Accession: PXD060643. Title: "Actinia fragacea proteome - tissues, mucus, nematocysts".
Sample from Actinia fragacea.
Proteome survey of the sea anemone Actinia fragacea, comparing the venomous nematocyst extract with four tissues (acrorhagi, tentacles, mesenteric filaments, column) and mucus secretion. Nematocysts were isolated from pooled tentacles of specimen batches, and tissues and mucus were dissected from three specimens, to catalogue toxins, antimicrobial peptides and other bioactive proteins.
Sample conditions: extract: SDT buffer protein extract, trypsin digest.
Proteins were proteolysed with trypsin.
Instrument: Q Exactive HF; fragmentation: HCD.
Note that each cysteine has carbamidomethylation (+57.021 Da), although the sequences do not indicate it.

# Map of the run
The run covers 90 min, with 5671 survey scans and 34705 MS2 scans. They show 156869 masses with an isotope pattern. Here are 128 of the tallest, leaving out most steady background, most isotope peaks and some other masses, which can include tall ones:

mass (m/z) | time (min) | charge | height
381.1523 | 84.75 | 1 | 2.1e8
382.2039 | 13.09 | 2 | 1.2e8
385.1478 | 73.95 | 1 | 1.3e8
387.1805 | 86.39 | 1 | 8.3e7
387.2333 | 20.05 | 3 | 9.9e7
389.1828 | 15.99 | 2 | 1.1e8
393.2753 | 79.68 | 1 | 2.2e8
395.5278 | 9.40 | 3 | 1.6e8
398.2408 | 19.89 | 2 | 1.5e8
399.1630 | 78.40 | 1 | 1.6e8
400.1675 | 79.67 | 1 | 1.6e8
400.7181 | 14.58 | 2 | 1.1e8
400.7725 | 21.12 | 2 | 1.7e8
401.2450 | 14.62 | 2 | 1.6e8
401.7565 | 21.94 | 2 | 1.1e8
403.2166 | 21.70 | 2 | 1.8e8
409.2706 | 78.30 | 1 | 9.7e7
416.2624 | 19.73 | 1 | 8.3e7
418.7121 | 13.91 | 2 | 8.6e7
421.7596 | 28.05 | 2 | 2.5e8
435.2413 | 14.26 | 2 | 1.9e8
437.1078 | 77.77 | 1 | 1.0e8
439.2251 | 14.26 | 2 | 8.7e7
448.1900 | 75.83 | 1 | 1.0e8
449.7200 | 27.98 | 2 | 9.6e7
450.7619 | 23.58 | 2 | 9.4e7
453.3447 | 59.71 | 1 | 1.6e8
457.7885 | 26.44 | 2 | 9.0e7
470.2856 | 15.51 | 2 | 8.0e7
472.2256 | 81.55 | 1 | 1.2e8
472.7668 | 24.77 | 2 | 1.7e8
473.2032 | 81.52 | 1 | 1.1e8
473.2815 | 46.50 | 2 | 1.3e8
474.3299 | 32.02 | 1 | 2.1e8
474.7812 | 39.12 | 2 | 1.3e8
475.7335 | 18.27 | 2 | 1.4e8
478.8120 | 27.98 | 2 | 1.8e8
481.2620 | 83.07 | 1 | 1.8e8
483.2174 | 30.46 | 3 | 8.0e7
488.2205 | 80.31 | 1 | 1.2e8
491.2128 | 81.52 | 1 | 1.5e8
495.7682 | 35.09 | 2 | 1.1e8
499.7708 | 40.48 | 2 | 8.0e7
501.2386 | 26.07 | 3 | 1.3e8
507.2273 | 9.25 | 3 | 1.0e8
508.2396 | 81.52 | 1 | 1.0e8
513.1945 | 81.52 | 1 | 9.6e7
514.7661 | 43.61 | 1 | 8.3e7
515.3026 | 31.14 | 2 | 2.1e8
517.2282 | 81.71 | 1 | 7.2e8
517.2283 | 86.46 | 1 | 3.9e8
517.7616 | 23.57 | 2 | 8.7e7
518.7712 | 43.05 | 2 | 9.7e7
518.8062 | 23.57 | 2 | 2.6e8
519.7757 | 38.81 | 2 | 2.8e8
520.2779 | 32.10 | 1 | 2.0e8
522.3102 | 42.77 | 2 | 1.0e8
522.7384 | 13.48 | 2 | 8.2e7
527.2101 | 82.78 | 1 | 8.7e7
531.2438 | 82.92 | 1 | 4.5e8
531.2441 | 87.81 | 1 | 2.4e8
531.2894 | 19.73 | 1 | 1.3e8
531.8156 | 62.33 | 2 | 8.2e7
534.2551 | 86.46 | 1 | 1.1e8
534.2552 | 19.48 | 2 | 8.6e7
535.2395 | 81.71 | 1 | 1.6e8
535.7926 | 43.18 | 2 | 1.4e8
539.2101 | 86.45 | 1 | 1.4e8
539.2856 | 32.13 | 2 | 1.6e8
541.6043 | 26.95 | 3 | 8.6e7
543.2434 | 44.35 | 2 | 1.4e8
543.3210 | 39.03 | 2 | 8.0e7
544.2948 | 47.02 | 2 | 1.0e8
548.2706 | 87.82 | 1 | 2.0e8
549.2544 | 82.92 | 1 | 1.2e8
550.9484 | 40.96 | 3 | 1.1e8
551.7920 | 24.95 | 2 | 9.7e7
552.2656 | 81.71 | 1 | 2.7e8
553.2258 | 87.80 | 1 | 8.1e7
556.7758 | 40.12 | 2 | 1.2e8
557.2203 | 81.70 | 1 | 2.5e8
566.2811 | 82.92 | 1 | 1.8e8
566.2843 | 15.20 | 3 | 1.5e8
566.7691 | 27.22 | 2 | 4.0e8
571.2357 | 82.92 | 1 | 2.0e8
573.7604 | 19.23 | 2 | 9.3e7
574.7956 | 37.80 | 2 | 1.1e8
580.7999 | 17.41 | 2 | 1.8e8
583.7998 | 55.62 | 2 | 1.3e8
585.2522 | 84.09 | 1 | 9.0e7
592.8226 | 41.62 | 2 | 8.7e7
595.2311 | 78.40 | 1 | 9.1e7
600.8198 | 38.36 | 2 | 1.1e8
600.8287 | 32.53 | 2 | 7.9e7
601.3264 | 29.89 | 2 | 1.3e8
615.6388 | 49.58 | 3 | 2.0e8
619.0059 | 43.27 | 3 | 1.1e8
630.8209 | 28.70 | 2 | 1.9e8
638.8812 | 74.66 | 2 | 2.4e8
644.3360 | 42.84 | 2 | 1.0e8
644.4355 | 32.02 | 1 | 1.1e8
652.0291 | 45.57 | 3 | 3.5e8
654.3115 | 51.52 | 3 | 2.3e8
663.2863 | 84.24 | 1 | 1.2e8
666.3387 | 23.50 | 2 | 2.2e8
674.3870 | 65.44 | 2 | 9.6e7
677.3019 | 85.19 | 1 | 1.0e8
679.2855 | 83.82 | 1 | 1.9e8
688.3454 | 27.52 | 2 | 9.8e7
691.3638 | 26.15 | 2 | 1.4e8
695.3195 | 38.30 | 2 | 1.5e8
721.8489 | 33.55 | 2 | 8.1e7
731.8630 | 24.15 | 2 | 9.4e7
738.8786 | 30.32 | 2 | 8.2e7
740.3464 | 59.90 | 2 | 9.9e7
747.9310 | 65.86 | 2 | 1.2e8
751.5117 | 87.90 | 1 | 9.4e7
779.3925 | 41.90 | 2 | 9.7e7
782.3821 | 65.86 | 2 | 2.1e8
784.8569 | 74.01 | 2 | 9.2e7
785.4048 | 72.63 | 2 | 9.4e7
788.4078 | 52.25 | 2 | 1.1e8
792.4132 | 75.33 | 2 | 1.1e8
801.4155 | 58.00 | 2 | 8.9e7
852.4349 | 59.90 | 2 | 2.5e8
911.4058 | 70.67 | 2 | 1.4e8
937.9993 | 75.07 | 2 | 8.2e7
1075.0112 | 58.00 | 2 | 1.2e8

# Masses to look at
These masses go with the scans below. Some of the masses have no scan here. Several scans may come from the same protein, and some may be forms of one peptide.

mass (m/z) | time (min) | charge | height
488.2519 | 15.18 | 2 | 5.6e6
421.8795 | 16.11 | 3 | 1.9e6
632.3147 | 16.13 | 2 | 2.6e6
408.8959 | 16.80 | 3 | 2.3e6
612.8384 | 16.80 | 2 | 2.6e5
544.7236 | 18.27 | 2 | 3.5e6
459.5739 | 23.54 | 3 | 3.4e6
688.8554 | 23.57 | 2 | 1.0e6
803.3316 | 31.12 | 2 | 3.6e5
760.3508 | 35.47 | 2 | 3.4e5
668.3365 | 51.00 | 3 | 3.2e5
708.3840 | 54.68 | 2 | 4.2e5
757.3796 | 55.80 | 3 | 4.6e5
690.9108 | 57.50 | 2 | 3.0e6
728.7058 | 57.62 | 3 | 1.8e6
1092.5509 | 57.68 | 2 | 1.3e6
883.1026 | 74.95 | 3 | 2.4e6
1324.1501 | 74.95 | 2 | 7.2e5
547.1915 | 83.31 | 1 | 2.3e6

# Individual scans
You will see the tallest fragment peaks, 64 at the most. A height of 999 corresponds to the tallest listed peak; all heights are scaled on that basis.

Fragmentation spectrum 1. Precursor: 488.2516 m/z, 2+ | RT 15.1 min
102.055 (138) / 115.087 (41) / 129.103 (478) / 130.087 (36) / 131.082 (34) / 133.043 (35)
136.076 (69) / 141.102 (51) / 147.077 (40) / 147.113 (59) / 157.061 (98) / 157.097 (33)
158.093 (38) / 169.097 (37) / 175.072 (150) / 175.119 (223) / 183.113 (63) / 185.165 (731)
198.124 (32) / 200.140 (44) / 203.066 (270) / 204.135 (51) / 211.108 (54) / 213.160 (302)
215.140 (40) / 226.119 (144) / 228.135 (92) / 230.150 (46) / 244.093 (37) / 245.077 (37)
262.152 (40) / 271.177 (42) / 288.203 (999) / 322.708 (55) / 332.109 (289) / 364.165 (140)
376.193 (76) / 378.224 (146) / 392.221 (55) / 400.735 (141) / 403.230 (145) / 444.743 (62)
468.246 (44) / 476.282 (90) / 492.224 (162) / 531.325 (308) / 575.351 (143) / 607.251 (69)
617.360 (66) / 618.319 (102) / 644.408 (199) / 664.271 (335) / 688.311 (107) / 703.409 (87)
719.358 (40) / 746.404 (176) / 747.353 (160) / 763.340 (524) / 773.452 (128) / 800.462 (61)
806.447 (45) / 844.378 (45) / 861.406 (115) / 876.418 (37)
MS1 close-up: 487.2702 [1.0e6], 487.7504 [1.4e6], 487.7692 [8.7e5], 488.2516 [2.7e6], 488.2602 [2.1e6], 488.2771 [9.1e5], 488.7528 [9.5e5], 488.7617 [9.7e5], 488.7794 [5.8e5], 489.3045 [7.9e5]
Plausible peptides:
  VIVGDGACGK, firm, 99%
Identified fragments: 129.103 is y1-H2O, 130.087 is y1-NH3, 133.043 is immonium C(cam), 147.113 is y1, 185.165 is a2, 204.135 is y2, 213.160 is b2, 244.093 is DGA internal, 364.165 is y3, 492.224 is y5, 607.251 is y6, 664.271 is y7, 763.340 is y8, 876.418 is y9

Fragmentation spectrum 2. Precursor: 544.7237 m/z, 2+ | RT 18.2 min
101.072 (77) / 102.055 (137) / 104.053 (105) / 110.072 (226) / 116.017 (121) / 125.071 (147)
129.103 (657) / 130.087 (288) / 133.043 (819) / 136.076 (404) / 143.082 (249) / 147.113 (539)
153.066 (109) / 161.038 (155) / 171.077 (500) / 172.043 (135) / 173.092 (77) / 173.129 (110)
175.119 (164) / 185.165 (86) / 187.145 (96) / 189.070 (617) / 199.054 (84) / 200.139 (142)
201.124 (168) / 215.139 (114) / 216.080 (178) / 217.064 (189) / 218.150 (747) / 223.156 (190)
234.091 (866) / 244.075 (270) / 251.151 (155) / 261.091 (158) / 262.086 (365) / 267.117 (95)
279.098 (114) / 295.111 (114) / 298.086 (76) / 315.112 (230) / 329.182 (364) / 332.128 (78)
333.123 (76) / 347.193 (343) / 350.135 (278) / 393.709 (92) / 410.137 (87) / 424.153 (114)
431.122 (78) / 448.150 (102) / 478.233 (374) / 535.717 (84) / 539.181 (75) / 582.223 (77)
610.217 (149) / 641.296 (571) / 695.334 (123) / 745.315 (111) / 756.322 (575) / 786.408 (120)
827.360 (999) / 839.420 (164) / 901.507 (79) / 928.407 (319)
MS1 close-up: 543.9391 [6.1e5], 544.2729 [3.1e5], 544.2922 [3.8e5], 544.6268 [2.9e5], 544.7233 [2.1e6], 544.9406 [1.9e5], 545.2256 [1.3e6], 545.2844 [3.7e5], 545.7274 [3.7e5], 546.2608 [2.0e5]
Plausible peptides:
  CTADYMEAK, firm, 99%
Identified fragments: 102.055 is immonium E, 104.053 is immonium M, 129.103 is y1-H2O, 130.087 is y1-NH3, 133.043 is a1, 136.076 is immonium Y, 147.113 is y1, 173.092 is TA internal, 200.139 is y2-H2O, 201.124 is y2-NH3, 218.150 is y2, 234.091 is a2, 244.075 is b2-H2O, 261.091 is ME internal, 262.086 is b2, 267.117 is YM-CO internal, 279.098 is DY internal, 295.111 is YM internal, 315.112 is b3-H2O, 329.182 is y3-H2O, 332.128 is MEA internal, 333.123 is b3, 347.193 is y3, 350.135 is ADY internal, 410.137 is DYM internal, 424.153 is YME internal, 448.150 is b4, 478.233 is y4, 535.717 is prec-H2O^2, 539.181 is DYME internal, 641.296 is y5, 756.322 is y6, 827.360 is y7, 928.407 is y8

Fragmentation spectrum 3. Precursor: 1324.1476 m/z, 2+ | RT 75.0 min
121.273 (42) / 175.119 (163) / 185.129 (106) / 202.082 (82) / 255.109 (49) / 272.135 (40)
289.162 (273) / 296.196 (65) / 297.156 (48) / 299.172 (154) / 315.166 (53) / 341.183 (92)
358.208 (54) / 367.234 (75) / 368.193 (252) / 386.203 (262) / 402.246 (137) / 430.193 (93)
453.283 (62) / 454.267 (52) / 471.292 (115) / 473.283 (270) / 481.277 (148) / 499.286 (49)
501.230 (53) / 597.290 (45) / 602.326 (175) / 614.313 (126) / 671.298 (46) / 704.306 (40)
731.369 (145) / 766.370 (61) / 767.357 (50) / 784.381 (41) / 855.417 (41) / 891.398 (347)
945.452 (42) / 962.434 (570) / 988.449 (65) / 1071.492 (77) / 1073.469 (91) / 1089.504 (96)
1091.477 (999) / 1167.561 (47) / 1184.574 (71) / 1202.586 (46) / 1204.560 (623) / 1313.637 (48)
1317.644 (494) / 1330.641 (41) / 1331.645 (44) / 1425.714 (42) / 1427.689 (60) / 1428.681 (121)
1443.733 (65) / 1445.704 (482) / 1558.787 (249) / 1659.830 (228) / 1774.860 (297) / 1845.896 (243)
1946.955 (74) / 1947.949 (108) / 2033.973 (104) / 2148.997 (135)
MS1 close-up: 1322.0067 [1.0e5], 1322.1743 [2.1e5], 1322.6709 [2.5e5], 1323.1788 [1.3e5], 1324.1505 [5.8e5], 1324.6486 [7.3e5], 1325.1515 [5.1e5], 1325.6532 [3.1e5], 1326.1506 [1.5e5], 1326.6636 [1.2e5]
Plausible peptides:
  LANSIDSTADTLQLIEACEEAINR, firm, 99%
Identified fragments: 175.119 is y1, 185.129 is b2, 202.082 is NS internal, 272.135 is y2-NH3, 289.162 is y2, 297.156 is NSI-H2O internal, 299.172 is b3, 315.166 is NSI internal, 358.208 is a4, 368.193 is b4-H2O, 386.203 is b4, 402.246 is y3, 430.193 is NSID internal, 471.292 is a5, 473.283 is y4, 481.277 is b5-H2O, 499.286 is b5, 597.290 is b6-NH3, 602.326 is y5, 614.313 is b6, 731.369 is y6, 784.381 is b8-H2O, 855.417 is b9-H2O, 891.398 is y7, 962.434 is y8, 988.449 is b10, 1071.492 is b11-H2O, 1073.469 is y9-H2O, 1089.504 is b11, 1091.477 is y9, 1184.574 is b12-H2O, 1202.586 is b12, 1204.560 is y10, 1317.644 is y11, 1330.641 is b13, 1331.645 is b13 iso1, 1425.714 is b14-H2O, 1427.689 is y12-H2O, 1428.681 is y12-NH3, 1443.733 is b14, 1445.704 is y12, 1558.787 is y13, 1659.830 is y14, 1774.860 is y15, 1845.896 is y16, 1946.955 is y17, 1947.949 is y17 iso1, 2033.973 is y18, 2148.997 is y19

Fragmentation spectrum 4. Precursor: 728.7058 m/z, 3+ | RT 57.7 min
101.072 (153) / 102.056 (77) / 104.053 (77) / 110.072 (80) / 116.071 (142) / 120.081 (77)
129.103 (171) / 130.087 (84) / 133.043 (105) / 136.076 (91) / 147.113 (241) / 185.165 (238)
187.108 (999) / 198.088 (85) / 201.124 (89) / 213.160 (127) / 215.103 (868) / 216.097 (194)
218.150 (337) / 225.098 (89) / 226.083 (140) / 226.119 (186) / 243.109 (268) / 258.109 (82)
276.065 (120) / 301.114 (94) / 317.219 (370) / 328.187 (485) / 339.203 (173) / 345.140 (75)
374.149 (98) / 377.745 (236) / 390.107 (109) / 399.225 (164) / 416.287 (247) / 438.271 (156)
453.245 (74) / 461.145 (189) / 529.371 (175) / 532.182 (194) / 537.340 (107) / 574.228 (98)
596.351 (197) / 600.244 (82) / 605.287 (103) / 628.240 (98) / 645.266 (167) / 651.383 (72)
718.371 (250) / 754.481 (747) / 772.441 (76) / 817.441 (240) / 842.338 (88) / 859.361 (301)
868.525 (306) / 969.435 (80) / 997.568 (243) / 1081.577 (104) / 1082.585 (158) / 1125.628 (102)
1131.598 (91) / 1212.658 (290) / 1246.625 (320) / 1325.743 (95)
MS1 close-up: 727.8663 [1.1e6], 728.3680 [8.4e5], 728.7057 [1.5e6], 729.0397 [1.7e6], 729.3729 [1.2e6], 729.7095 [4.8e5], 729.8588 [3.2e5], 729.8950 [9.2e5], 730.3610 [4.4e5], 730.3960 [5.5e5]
Plausible peptides:
  DVLACDNALSQENPQLVVAK, firm, 99%
Identified fragments: 101.072 is immonium Q, 102.056 is immonium E, 129.103 is y1-H2O, 130.087 is y1-NH3, 133.043 is immonium C(cam), 147.113 is y1, 185.165 is VL-CO internal, 187.108 is a2, 198.088 is SQ-H2O internal, 201.124 is y2-NH3, 213.160 is VL internal, 215.103 is b2, 216.097 is SQ internal, 218.150 is y2, 226.119 is PQ internal, 258.109 is QE internal, 276.065 is CD internal, 301.114 is DNA internal, 317.219 is y3, 328.187 is b3, 339.203 is PQL internal, 345.140 is SQE internal, 377.745 is y7^2, 390.107 is CDN internal, 399.225 is b4, 416.287 is y4, 438.271 is PQLV internal, 453.245 is NPQL internal, 461.145 is ACDN internal, 529.371 is y5, 537.340 is PQLVV internal, 754.481 is y7, 842.338 is b8-NH3, 859.361 is b8, 868.525 is y8, 997.568 is y9, 1125.628 is y10, 1212.658 is y11, 1325.743 is y12

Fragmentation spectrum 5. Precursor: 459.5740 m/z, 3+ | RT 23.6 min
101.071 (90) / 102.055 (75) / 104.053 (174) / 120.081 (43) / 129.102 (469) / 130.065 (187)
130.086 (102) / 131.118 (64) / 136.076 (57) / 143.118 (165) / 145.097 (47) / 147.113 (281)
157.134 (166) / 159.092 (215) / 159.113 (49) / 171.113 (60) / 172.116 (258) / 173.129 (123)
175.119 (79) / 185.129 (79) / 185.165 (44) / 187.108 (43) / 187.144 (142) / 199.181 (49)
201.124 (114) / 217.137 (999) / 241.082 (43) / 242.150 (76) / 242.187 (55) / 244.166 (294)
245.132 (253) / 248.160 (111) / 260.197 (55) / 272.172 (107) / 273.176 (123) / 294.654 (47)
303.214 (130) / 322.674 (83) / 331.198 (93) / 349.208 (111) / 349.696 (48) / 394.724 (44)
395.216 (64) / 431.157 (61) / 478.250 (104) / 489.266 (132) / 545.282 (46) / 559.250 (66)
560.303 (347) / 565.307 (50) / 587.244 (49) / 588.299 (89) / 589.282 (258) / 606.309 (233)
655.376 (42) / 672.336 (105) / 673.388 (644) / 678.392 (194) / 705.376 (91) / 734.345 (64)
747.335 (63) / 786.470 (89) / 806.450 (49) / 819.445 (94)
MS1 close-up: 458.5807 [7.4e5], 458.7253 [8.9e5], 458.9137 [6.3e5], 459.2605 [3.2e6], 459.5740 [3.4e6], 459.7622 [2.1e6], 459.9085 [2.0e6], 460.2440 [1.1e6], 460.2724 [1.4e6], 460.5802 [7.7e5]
Plausible peptides:
  LKDEWVQETTK, firm, 99%
Identified fragments: 101.071 is immonium Q, 102.055 is immonium E, 129.102 is y1-H2O, 130.086 is y1-NH3, 147.113 is y1, 159.092 is immonium W, 242.187 is b2, 248.160 is y2, 294.654 is y5-H2O^2, 331.198 is y3-H2O, 349.208 is y3, 431.157 is DEW internal, 478.250 is y4, 559.250 is KDEW internal, 588.299 is y5-H2O, 589.282 is y5-NH3, 606.309 is y5, 672.336 is b5, 705.376 is y6

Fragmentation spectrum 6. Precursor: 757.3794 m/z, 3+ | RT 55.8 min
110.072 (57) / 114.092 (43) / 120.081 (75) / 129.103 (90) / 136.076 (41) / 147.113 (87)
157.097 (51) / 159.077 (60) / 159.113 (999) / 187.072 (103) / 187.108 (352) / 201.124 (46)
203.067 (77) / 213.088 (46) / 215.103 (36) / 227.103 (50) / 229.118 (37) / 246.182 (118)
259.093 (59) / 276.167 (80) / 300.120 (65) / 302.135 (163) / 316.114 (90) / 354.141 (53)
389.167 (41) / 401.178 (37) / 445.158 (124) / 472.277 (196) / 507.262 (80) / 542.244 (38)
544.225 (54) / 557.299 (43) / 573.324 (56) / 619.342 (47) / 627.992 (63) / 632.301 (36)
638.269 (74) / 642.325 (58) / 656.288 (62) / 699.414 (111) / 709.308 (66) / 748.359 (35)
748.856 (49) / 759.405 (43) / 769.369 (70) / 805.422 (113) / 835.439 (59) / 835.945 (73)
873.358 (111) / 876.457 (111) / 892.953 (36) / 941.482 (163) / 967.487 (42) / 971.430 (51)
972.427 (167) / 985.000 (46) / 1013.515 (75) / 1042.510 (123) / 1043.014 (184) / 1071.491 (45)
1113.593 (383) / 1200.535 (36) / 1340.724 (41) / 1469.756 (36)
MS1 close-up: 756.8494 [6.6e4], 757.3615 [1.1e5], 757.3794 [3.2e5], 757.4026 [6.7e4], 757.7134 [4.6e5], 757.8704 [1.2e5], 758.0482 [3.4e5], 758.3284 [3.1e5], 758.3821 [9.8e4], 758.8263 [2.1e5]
Plausible peptides:
  SVDSPDSLENIPEKWTPEVK, firm, 99%
Identified fragments: 129.103 is y1-H2O, 147.113 is y1, 159.113 is a2, 187.108 is b2, 201.124 is SL internal, 203.067 is DS internal, 213.088 is PD internal, 215.103 is VD internal, 227.103 is PE internal, 229.118 is EV internal, 246.182 is y2, 300.120 is DSP internal, 302.135 is b3, 389.167 is b4, 472.277 is y4, 542.244 is PDSLE internal, 557.299 is y9^2, 573.324 is y5, 642.325 is PEKWT internal, 656.288 is PDSLEN internal, 759.405 is y6, 835.439 is y14^2, 835.945 is y14^2 iso1, 892.953 is y15^2, 941.482 is y16^2, 985.000 is y17^2, 1042.510 is y18^2, 1043.014 is y18^2 iso1, 1113.593 is y9, 1340.724 is y11, 1469.756 is y12

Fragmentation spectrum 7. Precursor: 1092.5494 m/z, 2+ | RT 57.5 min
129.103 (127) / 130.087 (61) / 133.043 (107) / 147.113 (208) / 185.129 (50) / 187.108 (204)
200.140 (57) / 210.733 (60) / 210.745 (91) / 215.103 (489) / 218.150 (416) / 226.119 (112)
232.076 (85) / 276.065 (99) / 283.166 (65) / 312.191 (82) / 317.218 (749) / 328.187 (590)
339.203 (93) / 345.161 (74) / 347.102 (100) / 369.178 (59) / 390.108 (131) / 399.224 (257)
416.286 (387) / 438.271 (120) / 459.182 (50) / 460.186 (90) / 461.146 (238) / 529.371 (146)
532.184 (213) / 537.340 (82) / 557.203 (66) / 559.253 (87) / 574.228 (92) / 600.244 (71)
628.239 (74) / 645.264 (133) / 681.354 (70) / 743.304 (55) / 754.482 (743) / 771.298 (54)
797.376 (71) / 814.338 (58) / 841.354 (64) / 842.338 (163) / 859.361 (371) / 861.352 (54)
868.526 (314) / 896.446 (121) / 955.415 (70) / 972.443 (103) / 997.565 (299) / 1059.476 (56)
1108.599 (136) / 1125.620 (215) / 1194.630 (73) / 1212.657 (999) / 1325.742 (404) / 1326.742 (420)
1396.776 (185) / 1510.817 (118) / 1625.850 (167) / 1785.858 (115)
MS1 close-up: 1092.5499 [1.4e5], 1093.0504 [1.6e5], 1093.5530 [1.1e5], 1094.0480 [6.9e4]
Same neutral mass as scan 4, in a different charge state and at about the same time. Recurring here: scan 4's y4, y5, y7, y8, y9, y10, y11 and y12.
Plausible peptides:
  DVLACDNALSQENPQLVVAK, firm, 99%
Identified fragments: 129.103 is y1-H2O, 130.087 is y1-NH3, 133.043 is immonium C(cam), 147.113 is y1, 185.129 is LA internal, 187.108 is a2, 200.140 is y2-H2O, 215.103 is b2, 218.150 is y2, 226.119 is PQ internal, 232.076 is AC internal, 276.065 is CD internal, 317.218 is y3, 328.187 is b3, 339.203 is PQL internal, 345.161 is LAC internal, 347.102 is ACD internal, 390.108 is CDN internal, 399.224 is b4, 416.286 is y4, 438.271 is PQLV internal, 459.182 is SQEN internal, 460.186 is LACD internal, 461.146 is ACDN internal, 529.371 is y5, 537.340 is PQLVV internal, 559.253 is b5, 754.482 is y7, 771.298 is b7-NH3, 841.354 is b8-H2O, 842.338 is b8-NH3, 859.361 is b8, 868.526 is y8, 955.415 is b9-NH3, 972.443 is b9, 997.565 is y9, 1059.476 is b10, 1108.599 is y10-NH3, 1125.620 is y10, 1212.657 is y11, 1325.742 is y12, 1326.742 is y12 iso1, 1396.776 is y13, 1510.817 is y14, 1625.850 is y15

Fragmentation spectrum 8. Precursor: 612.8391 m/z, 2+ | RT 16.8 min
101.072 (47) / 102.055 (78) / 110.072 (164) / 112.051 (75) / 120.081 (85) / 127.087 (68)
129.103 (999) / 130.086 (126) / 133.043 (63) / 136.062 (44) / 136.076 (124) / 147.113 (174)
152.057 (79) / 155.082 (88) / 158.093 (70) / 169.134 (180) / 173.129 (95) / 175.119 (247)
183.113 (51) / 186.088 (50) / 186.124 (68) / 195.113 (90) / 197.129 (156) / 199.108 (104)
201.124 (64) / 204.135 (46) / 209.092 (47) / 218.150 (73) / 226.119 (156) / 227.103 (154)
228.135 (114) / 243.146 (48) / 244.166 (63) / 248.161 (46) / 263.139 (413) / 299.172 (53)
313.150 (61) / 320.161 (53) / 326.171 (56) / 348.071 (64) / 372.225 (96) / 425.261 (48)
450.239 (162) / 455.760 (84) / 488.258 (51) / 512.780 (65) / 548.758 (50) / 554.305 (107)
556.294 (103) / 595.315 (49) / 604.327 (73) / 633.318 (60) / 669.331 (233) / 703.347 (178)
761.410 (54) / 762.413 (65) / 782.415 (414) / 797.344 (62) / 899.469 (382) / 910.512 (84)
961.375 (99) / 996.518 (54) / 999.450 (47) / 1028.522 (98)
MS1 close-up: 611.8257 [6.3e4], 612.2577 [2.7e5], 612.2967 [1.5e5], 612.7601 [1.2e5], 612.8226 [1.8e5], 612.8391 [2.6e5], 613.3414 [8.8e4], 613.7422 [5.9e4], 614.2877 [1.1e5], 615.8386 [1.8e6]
Plausible peptides:
  LSNKLDELHR, firm, 99%
Identified fragments: 102.055 is immonium E, 110.072 is immonium H, 158.093 is y1-NH3, 173.129 is a2, 175.119 is y1, 183.113 is b2-H2O, 201.124 is b2, 425.261 is y3, 455.760 is y7^2, 512.780 is y8^2, 554.305 is y4, 556.294 is y9^2, 604.327 is prec-NH3^2, 669.331 is y5, 782.415 is y6, 910.512 is y7

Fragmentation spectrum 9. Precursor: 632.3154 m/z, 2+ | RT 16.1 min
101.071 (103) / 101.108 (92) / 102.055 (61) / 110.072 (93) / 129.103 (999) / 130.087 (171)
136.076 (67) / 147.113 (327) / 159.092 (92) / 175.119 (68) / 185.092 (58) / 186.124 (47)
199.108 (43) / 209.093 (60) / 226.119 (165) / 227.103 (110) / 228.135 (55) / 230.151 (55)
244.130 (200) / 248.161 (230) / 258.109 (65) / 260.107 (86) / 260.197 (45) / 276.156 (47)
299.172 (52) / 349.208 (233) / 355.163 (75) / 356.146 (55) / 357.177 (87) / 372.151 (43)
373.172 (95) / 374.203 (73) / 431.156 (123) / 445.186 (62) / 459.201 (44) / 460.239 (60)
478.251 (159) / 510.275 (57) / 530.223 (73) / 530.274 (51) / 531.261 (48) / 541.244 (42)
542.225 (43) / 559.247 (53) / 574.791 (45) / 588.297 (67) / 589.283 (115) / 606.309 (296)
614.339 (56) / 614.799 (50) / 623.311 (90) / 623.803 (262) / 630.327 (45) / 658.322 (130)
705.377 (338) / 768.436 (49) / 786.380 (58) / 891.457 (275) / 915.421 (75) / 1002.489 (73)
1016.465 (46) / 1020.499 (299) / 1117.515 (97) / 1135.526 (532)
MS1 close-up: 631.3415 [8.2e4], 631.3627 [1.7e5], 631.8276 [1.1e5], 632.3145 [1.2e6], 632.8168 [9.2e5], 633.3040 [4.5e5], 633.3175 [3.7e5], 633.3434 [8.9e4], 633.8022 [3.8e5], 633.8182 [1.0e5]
Relative to scan 5, this peptide measures about 113.08 Da lighter. Recurring here: that scan's y1, y2, y3, y4, y5 and y6. Moved by the same mass: scan 5's b5 to 559.247 (b4 here).
Plausible peptides:
  KDEWVQETTK, firm, 99%
Identified fragments: 101.071 is immonium Q, 101.108 is a1, 102.055 is immonium E, 129.103 is y1-H2O, 130.087 is y1-NH3, 147.113 is y1, 159.092 is immonium W, 226.119 is b2-H2O, 227.103 is b2-NH3, 228.135 is VQ internal, 230.151 is y2-H2O, 244.130 is b2, 248.161 is y2, 258.109 is QE internal, 349.208 is y3, 355.163 is b3-H2O, 356.146 is b3-NH3, 357.177 is VQE internal, 373.172 is b3, 431.156 is DEW internal, 460.239 is y4-H2O, 478.251 is y4, 530.223 is DEWV internal, 541.244 is b4-H2O, 542.225 is b4-NH3, 559.247 is b4, 588.297 is y5-H2O, 589.283 is y5-NH3, 606.309 is y5, 623.311 is prec-H2O^2, 623.803 is prec-NH3^2, 630.327 is a5, 658.322 is b5, 705.377 is y6, 786.380 is b6, 891.457 is y7, 915.421 is b7, 1002.489 is y8-H2O, 1016.465 is b8, 1020.499 is y8, 1117.515 is b9, 1135.526 is y9

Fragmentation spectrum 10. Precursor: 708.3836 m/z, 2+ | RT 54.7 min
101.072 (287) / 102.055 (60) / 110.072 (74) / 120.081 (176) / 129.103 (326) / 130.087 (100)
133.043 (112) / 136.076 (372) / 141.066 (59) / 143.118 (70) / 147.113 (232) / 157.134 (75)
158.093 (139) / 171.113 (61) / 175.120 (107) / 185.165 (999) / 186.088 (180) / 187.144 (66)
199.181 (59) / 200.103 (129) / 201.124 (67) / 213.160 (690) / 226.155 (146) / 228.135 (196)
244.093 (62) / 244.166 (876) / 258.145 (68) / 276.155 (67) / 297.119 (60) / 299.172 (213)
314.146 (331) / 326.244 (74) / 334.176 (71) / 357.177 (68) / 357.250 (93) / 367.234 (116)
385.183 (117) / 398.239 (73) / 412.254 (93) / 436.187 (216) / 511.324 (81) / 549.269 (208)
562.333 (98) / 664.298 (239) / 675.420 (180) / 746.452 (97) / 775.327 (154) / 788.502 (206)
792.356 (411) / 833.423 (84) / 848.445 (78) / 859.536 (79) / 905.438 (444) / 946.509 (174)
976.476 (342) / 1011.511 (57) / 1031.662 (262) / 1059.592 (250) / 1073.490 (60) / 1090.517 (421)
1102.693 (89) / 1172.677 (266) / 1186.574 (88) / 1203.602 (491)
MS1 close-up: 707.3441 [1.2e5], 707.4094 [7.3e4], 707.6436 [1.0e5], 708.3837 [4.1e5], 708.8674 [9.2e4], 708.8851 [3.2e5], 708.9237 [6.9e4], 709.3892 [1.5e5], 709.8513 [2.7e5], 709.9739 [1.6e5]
Plausible peptides:
  VILNAIQDLCEK, firm, 99%
Identified fragments: 101.072 is immonium Q, 102.055 is immonium E, 129.103 is y1-H2O, 130.087 is y1-NH3, 133.043 is immonium C(cam), 147.113 is y1, 158.093 is NA-CO internal, 185.165 is a2, 186.088 is NA internal, 213.160 is b2, 228.135 is LN internal, 244.093 is QD internal, 258.145 is y2-H2O, 276.155 is y2, 299.172 is LNA internal, 326.244 is b3, 357.177 is IQD internal, 412.254 is ILNA internal, 436.187 is y3, 511.324 is b5, 549.269 is y4, 664.298 is y5, 775.327 is y6-NH3, 792.356 is y6, 905.438 is y7, 976.476 is y8, 1073.490 is y9-NH3, 1090.517 is y9, 1186.574 is y10-NH3, 1203.602 is y10

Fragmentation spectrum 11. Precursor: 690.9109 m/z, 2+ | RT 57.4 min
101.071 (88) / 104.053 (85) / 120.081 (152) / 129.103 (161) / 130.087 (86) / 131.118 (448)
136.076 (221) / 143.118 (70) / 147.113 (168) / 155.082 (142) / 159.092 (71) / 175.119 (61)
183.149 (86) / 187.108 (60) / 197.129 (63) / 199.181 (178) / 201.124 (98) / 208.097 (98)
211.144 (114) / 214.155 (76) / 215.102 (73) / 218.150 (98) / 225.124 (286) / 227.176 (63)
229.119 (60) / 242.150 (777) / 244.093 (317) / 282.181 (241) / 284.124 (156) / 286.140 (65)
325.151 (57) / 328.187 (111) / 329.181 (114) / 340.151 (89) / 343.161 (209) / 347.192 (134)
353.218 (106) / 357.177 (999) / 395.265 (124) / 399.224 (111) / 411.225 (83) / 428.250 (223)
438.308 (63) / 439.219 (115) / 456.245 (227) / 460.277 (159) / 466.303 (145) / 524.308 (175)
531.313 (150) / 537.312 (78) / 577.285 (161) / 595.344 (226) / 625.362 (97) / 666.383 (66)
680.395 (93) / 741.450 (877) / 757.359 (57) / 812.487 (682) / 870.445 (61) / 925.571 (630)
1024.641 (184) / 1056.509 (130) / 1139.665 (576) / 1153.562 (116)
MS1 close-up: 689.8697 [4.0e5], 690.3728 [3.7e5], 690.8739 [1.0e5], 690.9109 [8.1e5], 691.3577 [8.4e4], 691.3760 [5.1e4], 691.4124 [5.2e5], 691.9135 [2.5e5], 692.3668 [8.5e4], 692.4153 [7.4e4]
Plausible peptides:
  IQDVIAPLAIEAK, firm, 99%
Identified fragments: 101.071 is immonium Q, 129.103 is y1-H2O, 130.087 is y1-NH3, 147.113 is y1, 183.149 is PL-CO internal, 187.108 is DV-CO internal, 201.124 is y2-NH3, 211.144 is PL internal, 214.155 is a2, 215.102 is DV internal, 218.150 is y2, 225.124 is b2-NH3, 242.150 is b2, 244.093 is QD internal, 282.181 is IAP internal, 328.187 is DVI internal, 329.181 is a3, 340.151 is b3-NH3, 343.161 is QDV internal, 347.192 is y3, 353.218 is APLA internal, 357.177 is b3, 395.265 is IAPL internal, 399.224 is DVIA internal, 428.250 is a4, 439.219 is b4-NH3, 456.245 is b4, 460.277 is y4, 524.308 is PLAIE internal, 531.313 is y5, 595.344 is PLAIEA internal, 625.362 is y12-H2O^2, 741.450 is y7, 812.487 is y8, 925.571 is y9, 1024.641 is y10, 1139.665 is y11

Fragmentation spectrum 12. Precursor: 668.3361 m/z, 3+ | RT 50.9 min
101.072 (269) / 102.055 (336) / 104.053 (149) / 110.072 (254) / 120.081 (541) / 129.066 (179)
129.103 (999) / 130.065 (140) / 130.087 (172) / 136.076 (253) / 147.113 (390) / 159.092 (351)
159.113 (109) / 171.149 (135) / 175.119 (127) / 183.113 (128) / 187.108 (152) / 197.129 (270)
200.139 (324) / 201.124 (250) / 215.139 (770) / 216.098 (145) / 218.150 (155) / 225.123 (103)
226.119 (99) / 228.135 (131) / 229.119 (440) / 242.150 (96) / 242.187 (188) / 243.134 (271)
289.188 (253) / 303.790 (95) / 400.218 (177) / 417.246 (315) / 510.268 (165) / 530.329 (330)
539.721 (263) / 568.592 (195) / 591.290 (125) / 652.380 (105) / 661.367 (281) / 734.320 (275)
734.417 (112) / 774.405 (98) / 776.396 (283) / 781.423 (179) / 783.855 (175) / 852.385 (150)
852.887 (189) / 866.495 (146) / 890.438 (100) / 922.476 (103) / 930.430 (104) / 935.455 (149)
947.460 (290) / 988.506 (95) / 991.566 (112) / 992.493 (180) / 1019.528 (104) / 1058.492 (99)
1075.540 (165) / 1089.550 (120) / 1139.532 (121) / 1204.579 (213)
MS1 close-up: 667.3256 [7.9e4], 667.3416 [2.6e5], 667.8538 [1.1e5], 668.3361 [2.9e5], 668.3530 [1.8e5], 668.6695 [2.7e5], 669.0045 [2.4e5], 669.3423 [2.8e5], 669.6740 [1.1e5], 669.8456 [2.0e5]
Plausible peptides:
  EILKWEEQGNDMIQAAK, firm, 99%
Identified fragments: 101.072 is immonium Q, 102.055 is a1, 104.053 is immonium M, 129.103 is y1-H2O, 130.087 is y1-NH3, 147.113 is y1, 159.092 is immonium W, 200.139 is y2-H2O, 201.124 is y2-NH3, 215.139 is a2, 218.150 is y2, 225.123 is b2-H2O, 242.150 is IQ internal, 242.187 is LK internal, 243.134 is b2, 289.188 is y3, 400.218 is b6^2, 417.246 is y4, 530.329 is y5, 652.380 is b5-H2O, 661.367 is y6, 776.396 is y7, 781.423 is b6-H2O, 890.438 is y8, 930.430 is y9-NH3, 947.460 is y9, 1058.492 is y10-NH3

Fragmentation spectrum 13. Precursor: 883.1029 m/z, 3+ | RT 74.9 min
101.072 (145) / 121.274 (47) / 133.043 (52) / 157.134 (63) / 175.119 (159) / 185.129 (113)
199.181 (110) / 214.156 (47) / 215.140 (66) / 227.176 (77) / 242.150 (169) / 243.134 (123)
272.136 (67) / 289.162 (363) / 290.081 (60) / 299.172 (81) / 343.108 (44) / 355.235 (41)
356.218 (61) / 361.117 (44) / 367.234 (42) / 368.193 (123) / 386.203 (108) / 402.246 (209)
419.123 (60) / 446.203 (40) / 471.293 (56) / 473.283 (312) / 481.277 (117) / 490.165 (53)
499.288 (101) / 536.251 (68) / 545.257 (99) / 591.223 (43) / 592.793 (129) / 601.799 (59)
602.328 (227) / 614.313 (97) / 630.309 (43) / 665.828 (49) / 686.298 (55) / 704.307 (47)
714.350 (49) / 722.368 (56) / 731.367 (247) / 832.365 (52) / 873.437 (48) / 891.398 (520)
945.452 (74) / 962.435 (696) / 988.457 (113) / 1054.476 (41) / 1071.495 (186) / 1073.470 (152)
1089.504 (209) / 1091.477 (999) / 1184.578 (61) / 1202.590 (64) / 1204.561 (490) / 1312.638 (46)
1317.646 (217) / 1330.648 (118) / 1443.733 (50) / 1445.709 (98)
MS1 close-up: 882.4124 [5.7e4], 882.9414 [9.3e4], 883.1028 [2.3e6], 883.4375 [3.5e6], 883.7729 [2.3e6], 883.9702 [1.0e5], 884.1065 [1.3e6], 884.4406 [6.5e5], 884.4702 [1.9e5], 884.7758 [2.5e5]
The same neutral mass as scan 3, at another charge and at about the same time. Recurring here: that scan's y5, y6, y7, y8, y9, y10, y11 and y12.
Plausible peptides:
  LANSIDSTADTLQLIEACEEAINR, firm, 99%
Identified fragments: 101.072 is immonium Q, 133.043 is immonium C(cam), 157.134 is a2, 175.119 is y1, 185.129 is b2, 199.181 is LI-CO internal, 214.156 is LQ-CO internal, 215.140 is TL internal, 227.176 is LI internal, 242.150 is LQ internal, 243.134 is IE internal, 272.136 is y2-NH3, 289.162 is y2, 290.081 is CE internal, 299.172 is b3, 343.108 is EAC-H2O internal, 355.235 is LQL internal, 356.218 is LIE internal, 361.117 is EAC internal, 368.193 is b4-H2O, 386.203 is b4, 402.246 is y3, 419.123 is CEE internal, 446.203 is y7^2, 471.293 is a5, 473.283 is y4, 481.277 is b5-H2O, 499.288 is b5, 602.328 is y5, 614.313 is b6, 731.367 is y6, 873.437 is b9, 891.398 is y7, 962.435 is y8, 988.457 is b10, 1071.495 is b11-H2O, 1073.470 is y9-H2O, 1089.504 is b11, 1091.477 is y9, 1184.578 is b12-H2O, 1202.590 is b12, 1204.561 is y10, 1312.638 is b13-H2O, 1317.646 is y11, 1330.648 is b13, 1443.733 is b14, 1445.709 is y12

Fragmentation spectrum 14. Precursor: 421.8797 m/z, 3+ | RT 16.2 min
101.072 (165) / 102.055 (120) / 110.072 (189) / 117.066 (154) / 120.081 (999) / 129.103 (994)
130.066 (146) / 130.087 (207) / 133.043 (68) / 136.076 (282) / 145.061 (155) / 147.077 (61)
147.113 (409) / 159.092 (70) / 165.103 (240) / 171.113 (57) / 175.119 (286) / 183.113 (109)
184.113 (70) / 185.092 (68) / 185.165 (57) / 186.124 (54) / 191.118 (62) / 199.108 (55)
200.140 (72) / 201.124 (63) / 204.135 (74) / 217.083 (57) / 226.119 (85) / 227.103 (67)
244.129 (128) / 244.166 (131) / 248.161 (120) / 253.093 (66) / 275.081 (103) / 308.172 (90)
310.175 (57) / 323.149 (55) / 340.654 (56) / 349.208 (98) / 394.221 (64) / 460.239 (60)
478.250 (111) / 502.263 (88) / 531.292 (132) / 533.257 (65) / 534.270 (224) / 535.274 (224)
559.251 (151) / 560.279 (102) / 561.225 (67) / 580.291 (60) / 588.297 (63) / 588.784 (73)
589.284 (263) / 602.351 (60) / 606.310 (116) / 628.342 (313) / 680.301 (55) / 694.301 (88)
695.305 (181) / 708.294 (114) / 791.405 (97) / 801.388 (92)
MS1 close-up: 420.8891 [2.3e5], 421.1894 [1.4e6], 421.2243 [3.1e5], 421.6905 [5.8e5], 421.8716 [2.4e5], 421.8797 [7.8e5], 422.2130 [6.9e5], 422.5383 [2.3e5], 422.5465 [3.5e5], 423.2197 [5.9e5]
The same neutral mass as scan 9, at another charge and at about the same time. The peaks in common include that scan's b2, b4, y1, y2, y3, y4 and y5.
Plausible peptides:
  KDEWVQETTK, firm, 99%
Identified fragments: 101.072 is immonium Q, 102.055 is immonium E, 129.103 is y1-H2O, 130.087 is y1-NH3, 147.113 is y1, 159.092 is immonium W, 226.119 is b2-H2O, 227.103 is b2-NH3, 244.129 is b2, 248.161 is y2, 349.208 is y3, 460.239 is y4-H2O, 478.250 is y4, 559.251 is b4, 588.297 is y5-H2O, 589.284 is y5-NH3, 606.310 is y5

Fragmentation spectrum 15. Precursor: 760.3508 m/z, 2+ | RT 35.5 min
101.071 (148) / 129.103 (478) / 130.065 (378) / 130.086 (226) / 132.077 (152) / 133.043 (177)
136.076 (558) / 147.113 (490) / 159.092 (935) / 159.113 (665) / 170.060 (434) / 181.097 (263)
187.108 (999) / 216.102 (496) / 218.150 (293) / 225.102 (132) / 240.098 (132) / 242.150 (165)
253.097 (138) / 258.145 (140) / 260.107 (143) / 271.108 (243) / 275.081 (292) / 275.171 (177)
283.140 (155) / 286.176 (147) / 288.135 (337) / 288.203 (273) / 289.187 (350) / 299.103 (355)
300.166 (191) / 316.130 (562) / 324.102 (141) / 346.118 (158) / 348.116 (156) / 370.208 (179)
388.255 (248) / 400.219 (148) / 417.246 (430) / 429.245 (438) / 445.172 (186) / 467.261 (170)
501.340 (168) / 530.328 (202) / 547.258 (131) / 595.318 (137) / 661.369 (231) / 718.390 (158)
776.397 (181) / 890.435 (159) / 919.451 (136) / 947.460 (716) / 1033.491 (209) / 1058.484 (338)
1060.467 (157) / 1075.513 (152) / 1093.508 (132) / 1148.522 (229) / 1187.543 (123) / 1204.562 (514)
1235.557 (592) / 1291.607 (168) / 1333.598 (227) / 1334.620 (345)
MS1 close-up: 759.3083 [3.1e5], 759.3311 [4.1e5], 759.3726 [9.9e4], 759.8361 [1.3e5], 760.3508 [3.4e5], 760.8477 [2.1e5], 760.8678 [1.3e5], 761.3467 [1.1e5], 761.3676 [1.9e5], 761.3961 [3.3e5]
Against scan 12, the neutral mass is about 483.30 Da lighter. Recurring here: scan 12's y2, y3, y4, y5, y6, y7, y8 and y9.
Plausible peptides:
  WEEQGNDMIQAAK, firm, 99%
Identified fragments: 101.071 is immonium Q, 129.103 is y1-H2O, 130.086 is y1-NH3, 147.113 is y1, 159.092 is immonium W, 218.150 is y2, 288.135 is a2, 289.187 is y3, 316.130 is b2, 400.219 is y4-NH3, 417.246 is y4, 445.172 is b3, 530.328 is y5, 661.369 is y6, 776.397 is y7, 890.435 is y8, 947.460 is y9, 1058.484 is y10-NH3, 1075.513 is y10, 1187.543 is y11-NH3, 1204.562 is y11, 1333.598 is y12

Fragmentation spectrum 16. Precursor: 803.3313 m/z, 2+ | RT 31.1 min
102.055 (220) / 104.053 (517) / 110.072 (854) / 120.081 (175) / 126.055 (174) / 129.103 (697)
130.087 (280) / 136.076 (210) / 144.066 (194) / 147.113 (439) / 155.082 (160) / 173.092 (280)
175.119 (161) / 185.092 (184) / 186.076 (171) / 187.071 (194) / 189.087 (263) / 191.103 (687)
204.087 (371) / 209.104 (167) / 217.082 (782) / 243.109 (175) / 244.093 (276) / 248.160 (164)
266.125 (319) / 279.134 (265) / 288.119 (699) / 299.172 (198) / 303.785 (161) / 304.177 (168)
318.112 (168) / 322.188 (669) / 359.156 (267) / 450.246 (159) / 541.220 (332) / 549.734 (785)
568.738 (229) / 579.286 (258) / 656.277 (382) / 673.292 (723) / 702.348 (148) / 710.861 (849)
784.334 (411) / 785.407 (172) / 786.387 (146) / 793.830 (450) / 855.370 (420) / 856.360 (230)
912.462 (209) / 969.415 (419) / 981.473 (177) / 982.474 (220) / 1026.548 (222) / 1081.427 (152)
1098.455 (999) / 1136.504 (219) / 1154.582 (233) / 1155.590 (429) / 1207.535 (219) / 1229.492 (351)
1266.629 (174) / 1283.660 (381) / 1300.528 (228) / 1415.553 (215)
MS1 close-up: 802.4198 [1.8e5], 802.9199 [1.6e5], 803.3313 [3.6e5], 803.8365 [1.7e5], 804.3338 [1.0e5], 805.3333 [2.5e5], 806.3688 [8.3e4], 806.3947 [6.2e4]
Plausible peptides:
  AGNFEHQANEMADTA, firm, 99%
Identified fragments: 102.055 is immonium E, 104.053 is immonium M, 110.072 is immonium H, 120.081 is immonium F, 173.092 is y2-H2O, 191.103 is y2, 243.109 is b3, 288.119 is y3-H2O, 318.112 is MAD internal, 359.156 is y4-H2O, 541.220 is b10-NH3^2, 549.734 is b10^2, 656.277 is b6, 784.334 is b7, 855.370 is b8, 969.415 is b9, 1081.427 is b10-NH3, 1098.455 is b10, 1229.492 is b11, 1300.528 is b12, 1415.553 is b13

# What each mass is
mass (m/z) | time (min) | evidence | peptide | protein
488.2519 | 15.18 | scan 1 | VIVGDGACGK | Ras-like GTP-binding protein RHO (A0A6P8IVC8)
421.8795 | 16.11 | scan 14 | KDEWVQETTK | Vinculin (A0A6P8HPZ5)
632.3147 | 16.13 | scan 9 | KDEWVQETTK | Vinculin (A0A6P8HPZ5)
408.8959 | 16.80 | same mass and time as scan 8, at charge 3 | LSNKLDELHR | Vinculin (A0A6P8HPZ5)
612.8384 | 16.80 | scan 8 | LSNKLDELHR | Vinculin (A0A6P8HPZ5)
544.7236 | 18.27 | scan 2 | CTADYMEAK | ZP domain-containing protein-like (A0A6P8IIX3)
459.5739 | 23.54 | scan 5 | LKDEWVQETTK | Vinculin (A0A6P8HPZ5)
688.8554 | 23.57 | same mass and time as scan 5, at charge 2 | LKDEWVQETTK | Vinculin (A0A6P8HPZ5)
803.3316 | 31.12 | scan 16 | AGNFEHQANEMADTA | Vinculin (A0A6P8HPZ5)
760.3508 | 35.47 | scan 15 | WEEQGNDMIQAAK | Vinculin (A0A6P8HPZ5)
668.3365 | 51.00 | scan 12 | EILKWEEQGNDMIQAAK | Vinculin (A0A6P8HPZ5)
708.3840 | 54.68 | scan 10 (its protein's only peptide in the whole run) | VILNAIQDLCEK | Protein canopy 4-like (A0A6P8INX4) (rests on one peptide)
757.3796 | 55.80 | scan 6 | SVDSPDSLENIPEKWTPEVK | Ras-like GTP-binding protein RHO (A0A6P8IVC8)
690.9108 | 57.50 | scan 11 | IQDVIAPLAIEAK | Vinculin (A0A6P8HPZ5)
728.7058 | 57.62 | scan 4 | DVLACDNALSQENPQLVVAK | Vinculin (A0A6P8HPZ5)
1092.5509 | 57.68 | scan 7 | DVLACDNALSQENPQLVVAK | Vinculin (A0A6P8HPZ5)
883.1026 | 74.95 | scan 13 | LANSIDSTADTLQLIEACEEAINR | Vinculin (A0A6P8HPZ5)
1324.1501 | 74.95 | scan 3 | LANSIDSTADTLQLIEACEEAINR | Vinculin (A0A6P8HPZ5)
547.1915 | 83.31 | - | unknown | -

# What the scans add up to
- Scans 1 and 6: 2 peptides of Ras-like GTP-binding protein RHO (LOC116305465, A0A6P8IVC8, Actinia tenebrosa). These scans cover residues 9-18 and 85-104 of its 192 residues.
- Scans 3, 4, 5, 7, 8, 9, 11, 12, 13, 14, 15 and 16: 9 peptides of Vinculin (LOC116293823, A0A6P8HPZ5, Actinia tenebrosa). These scans cover residues 465-474, 519-533, 588-642, 680-692 and 813-829 of its 970 residues.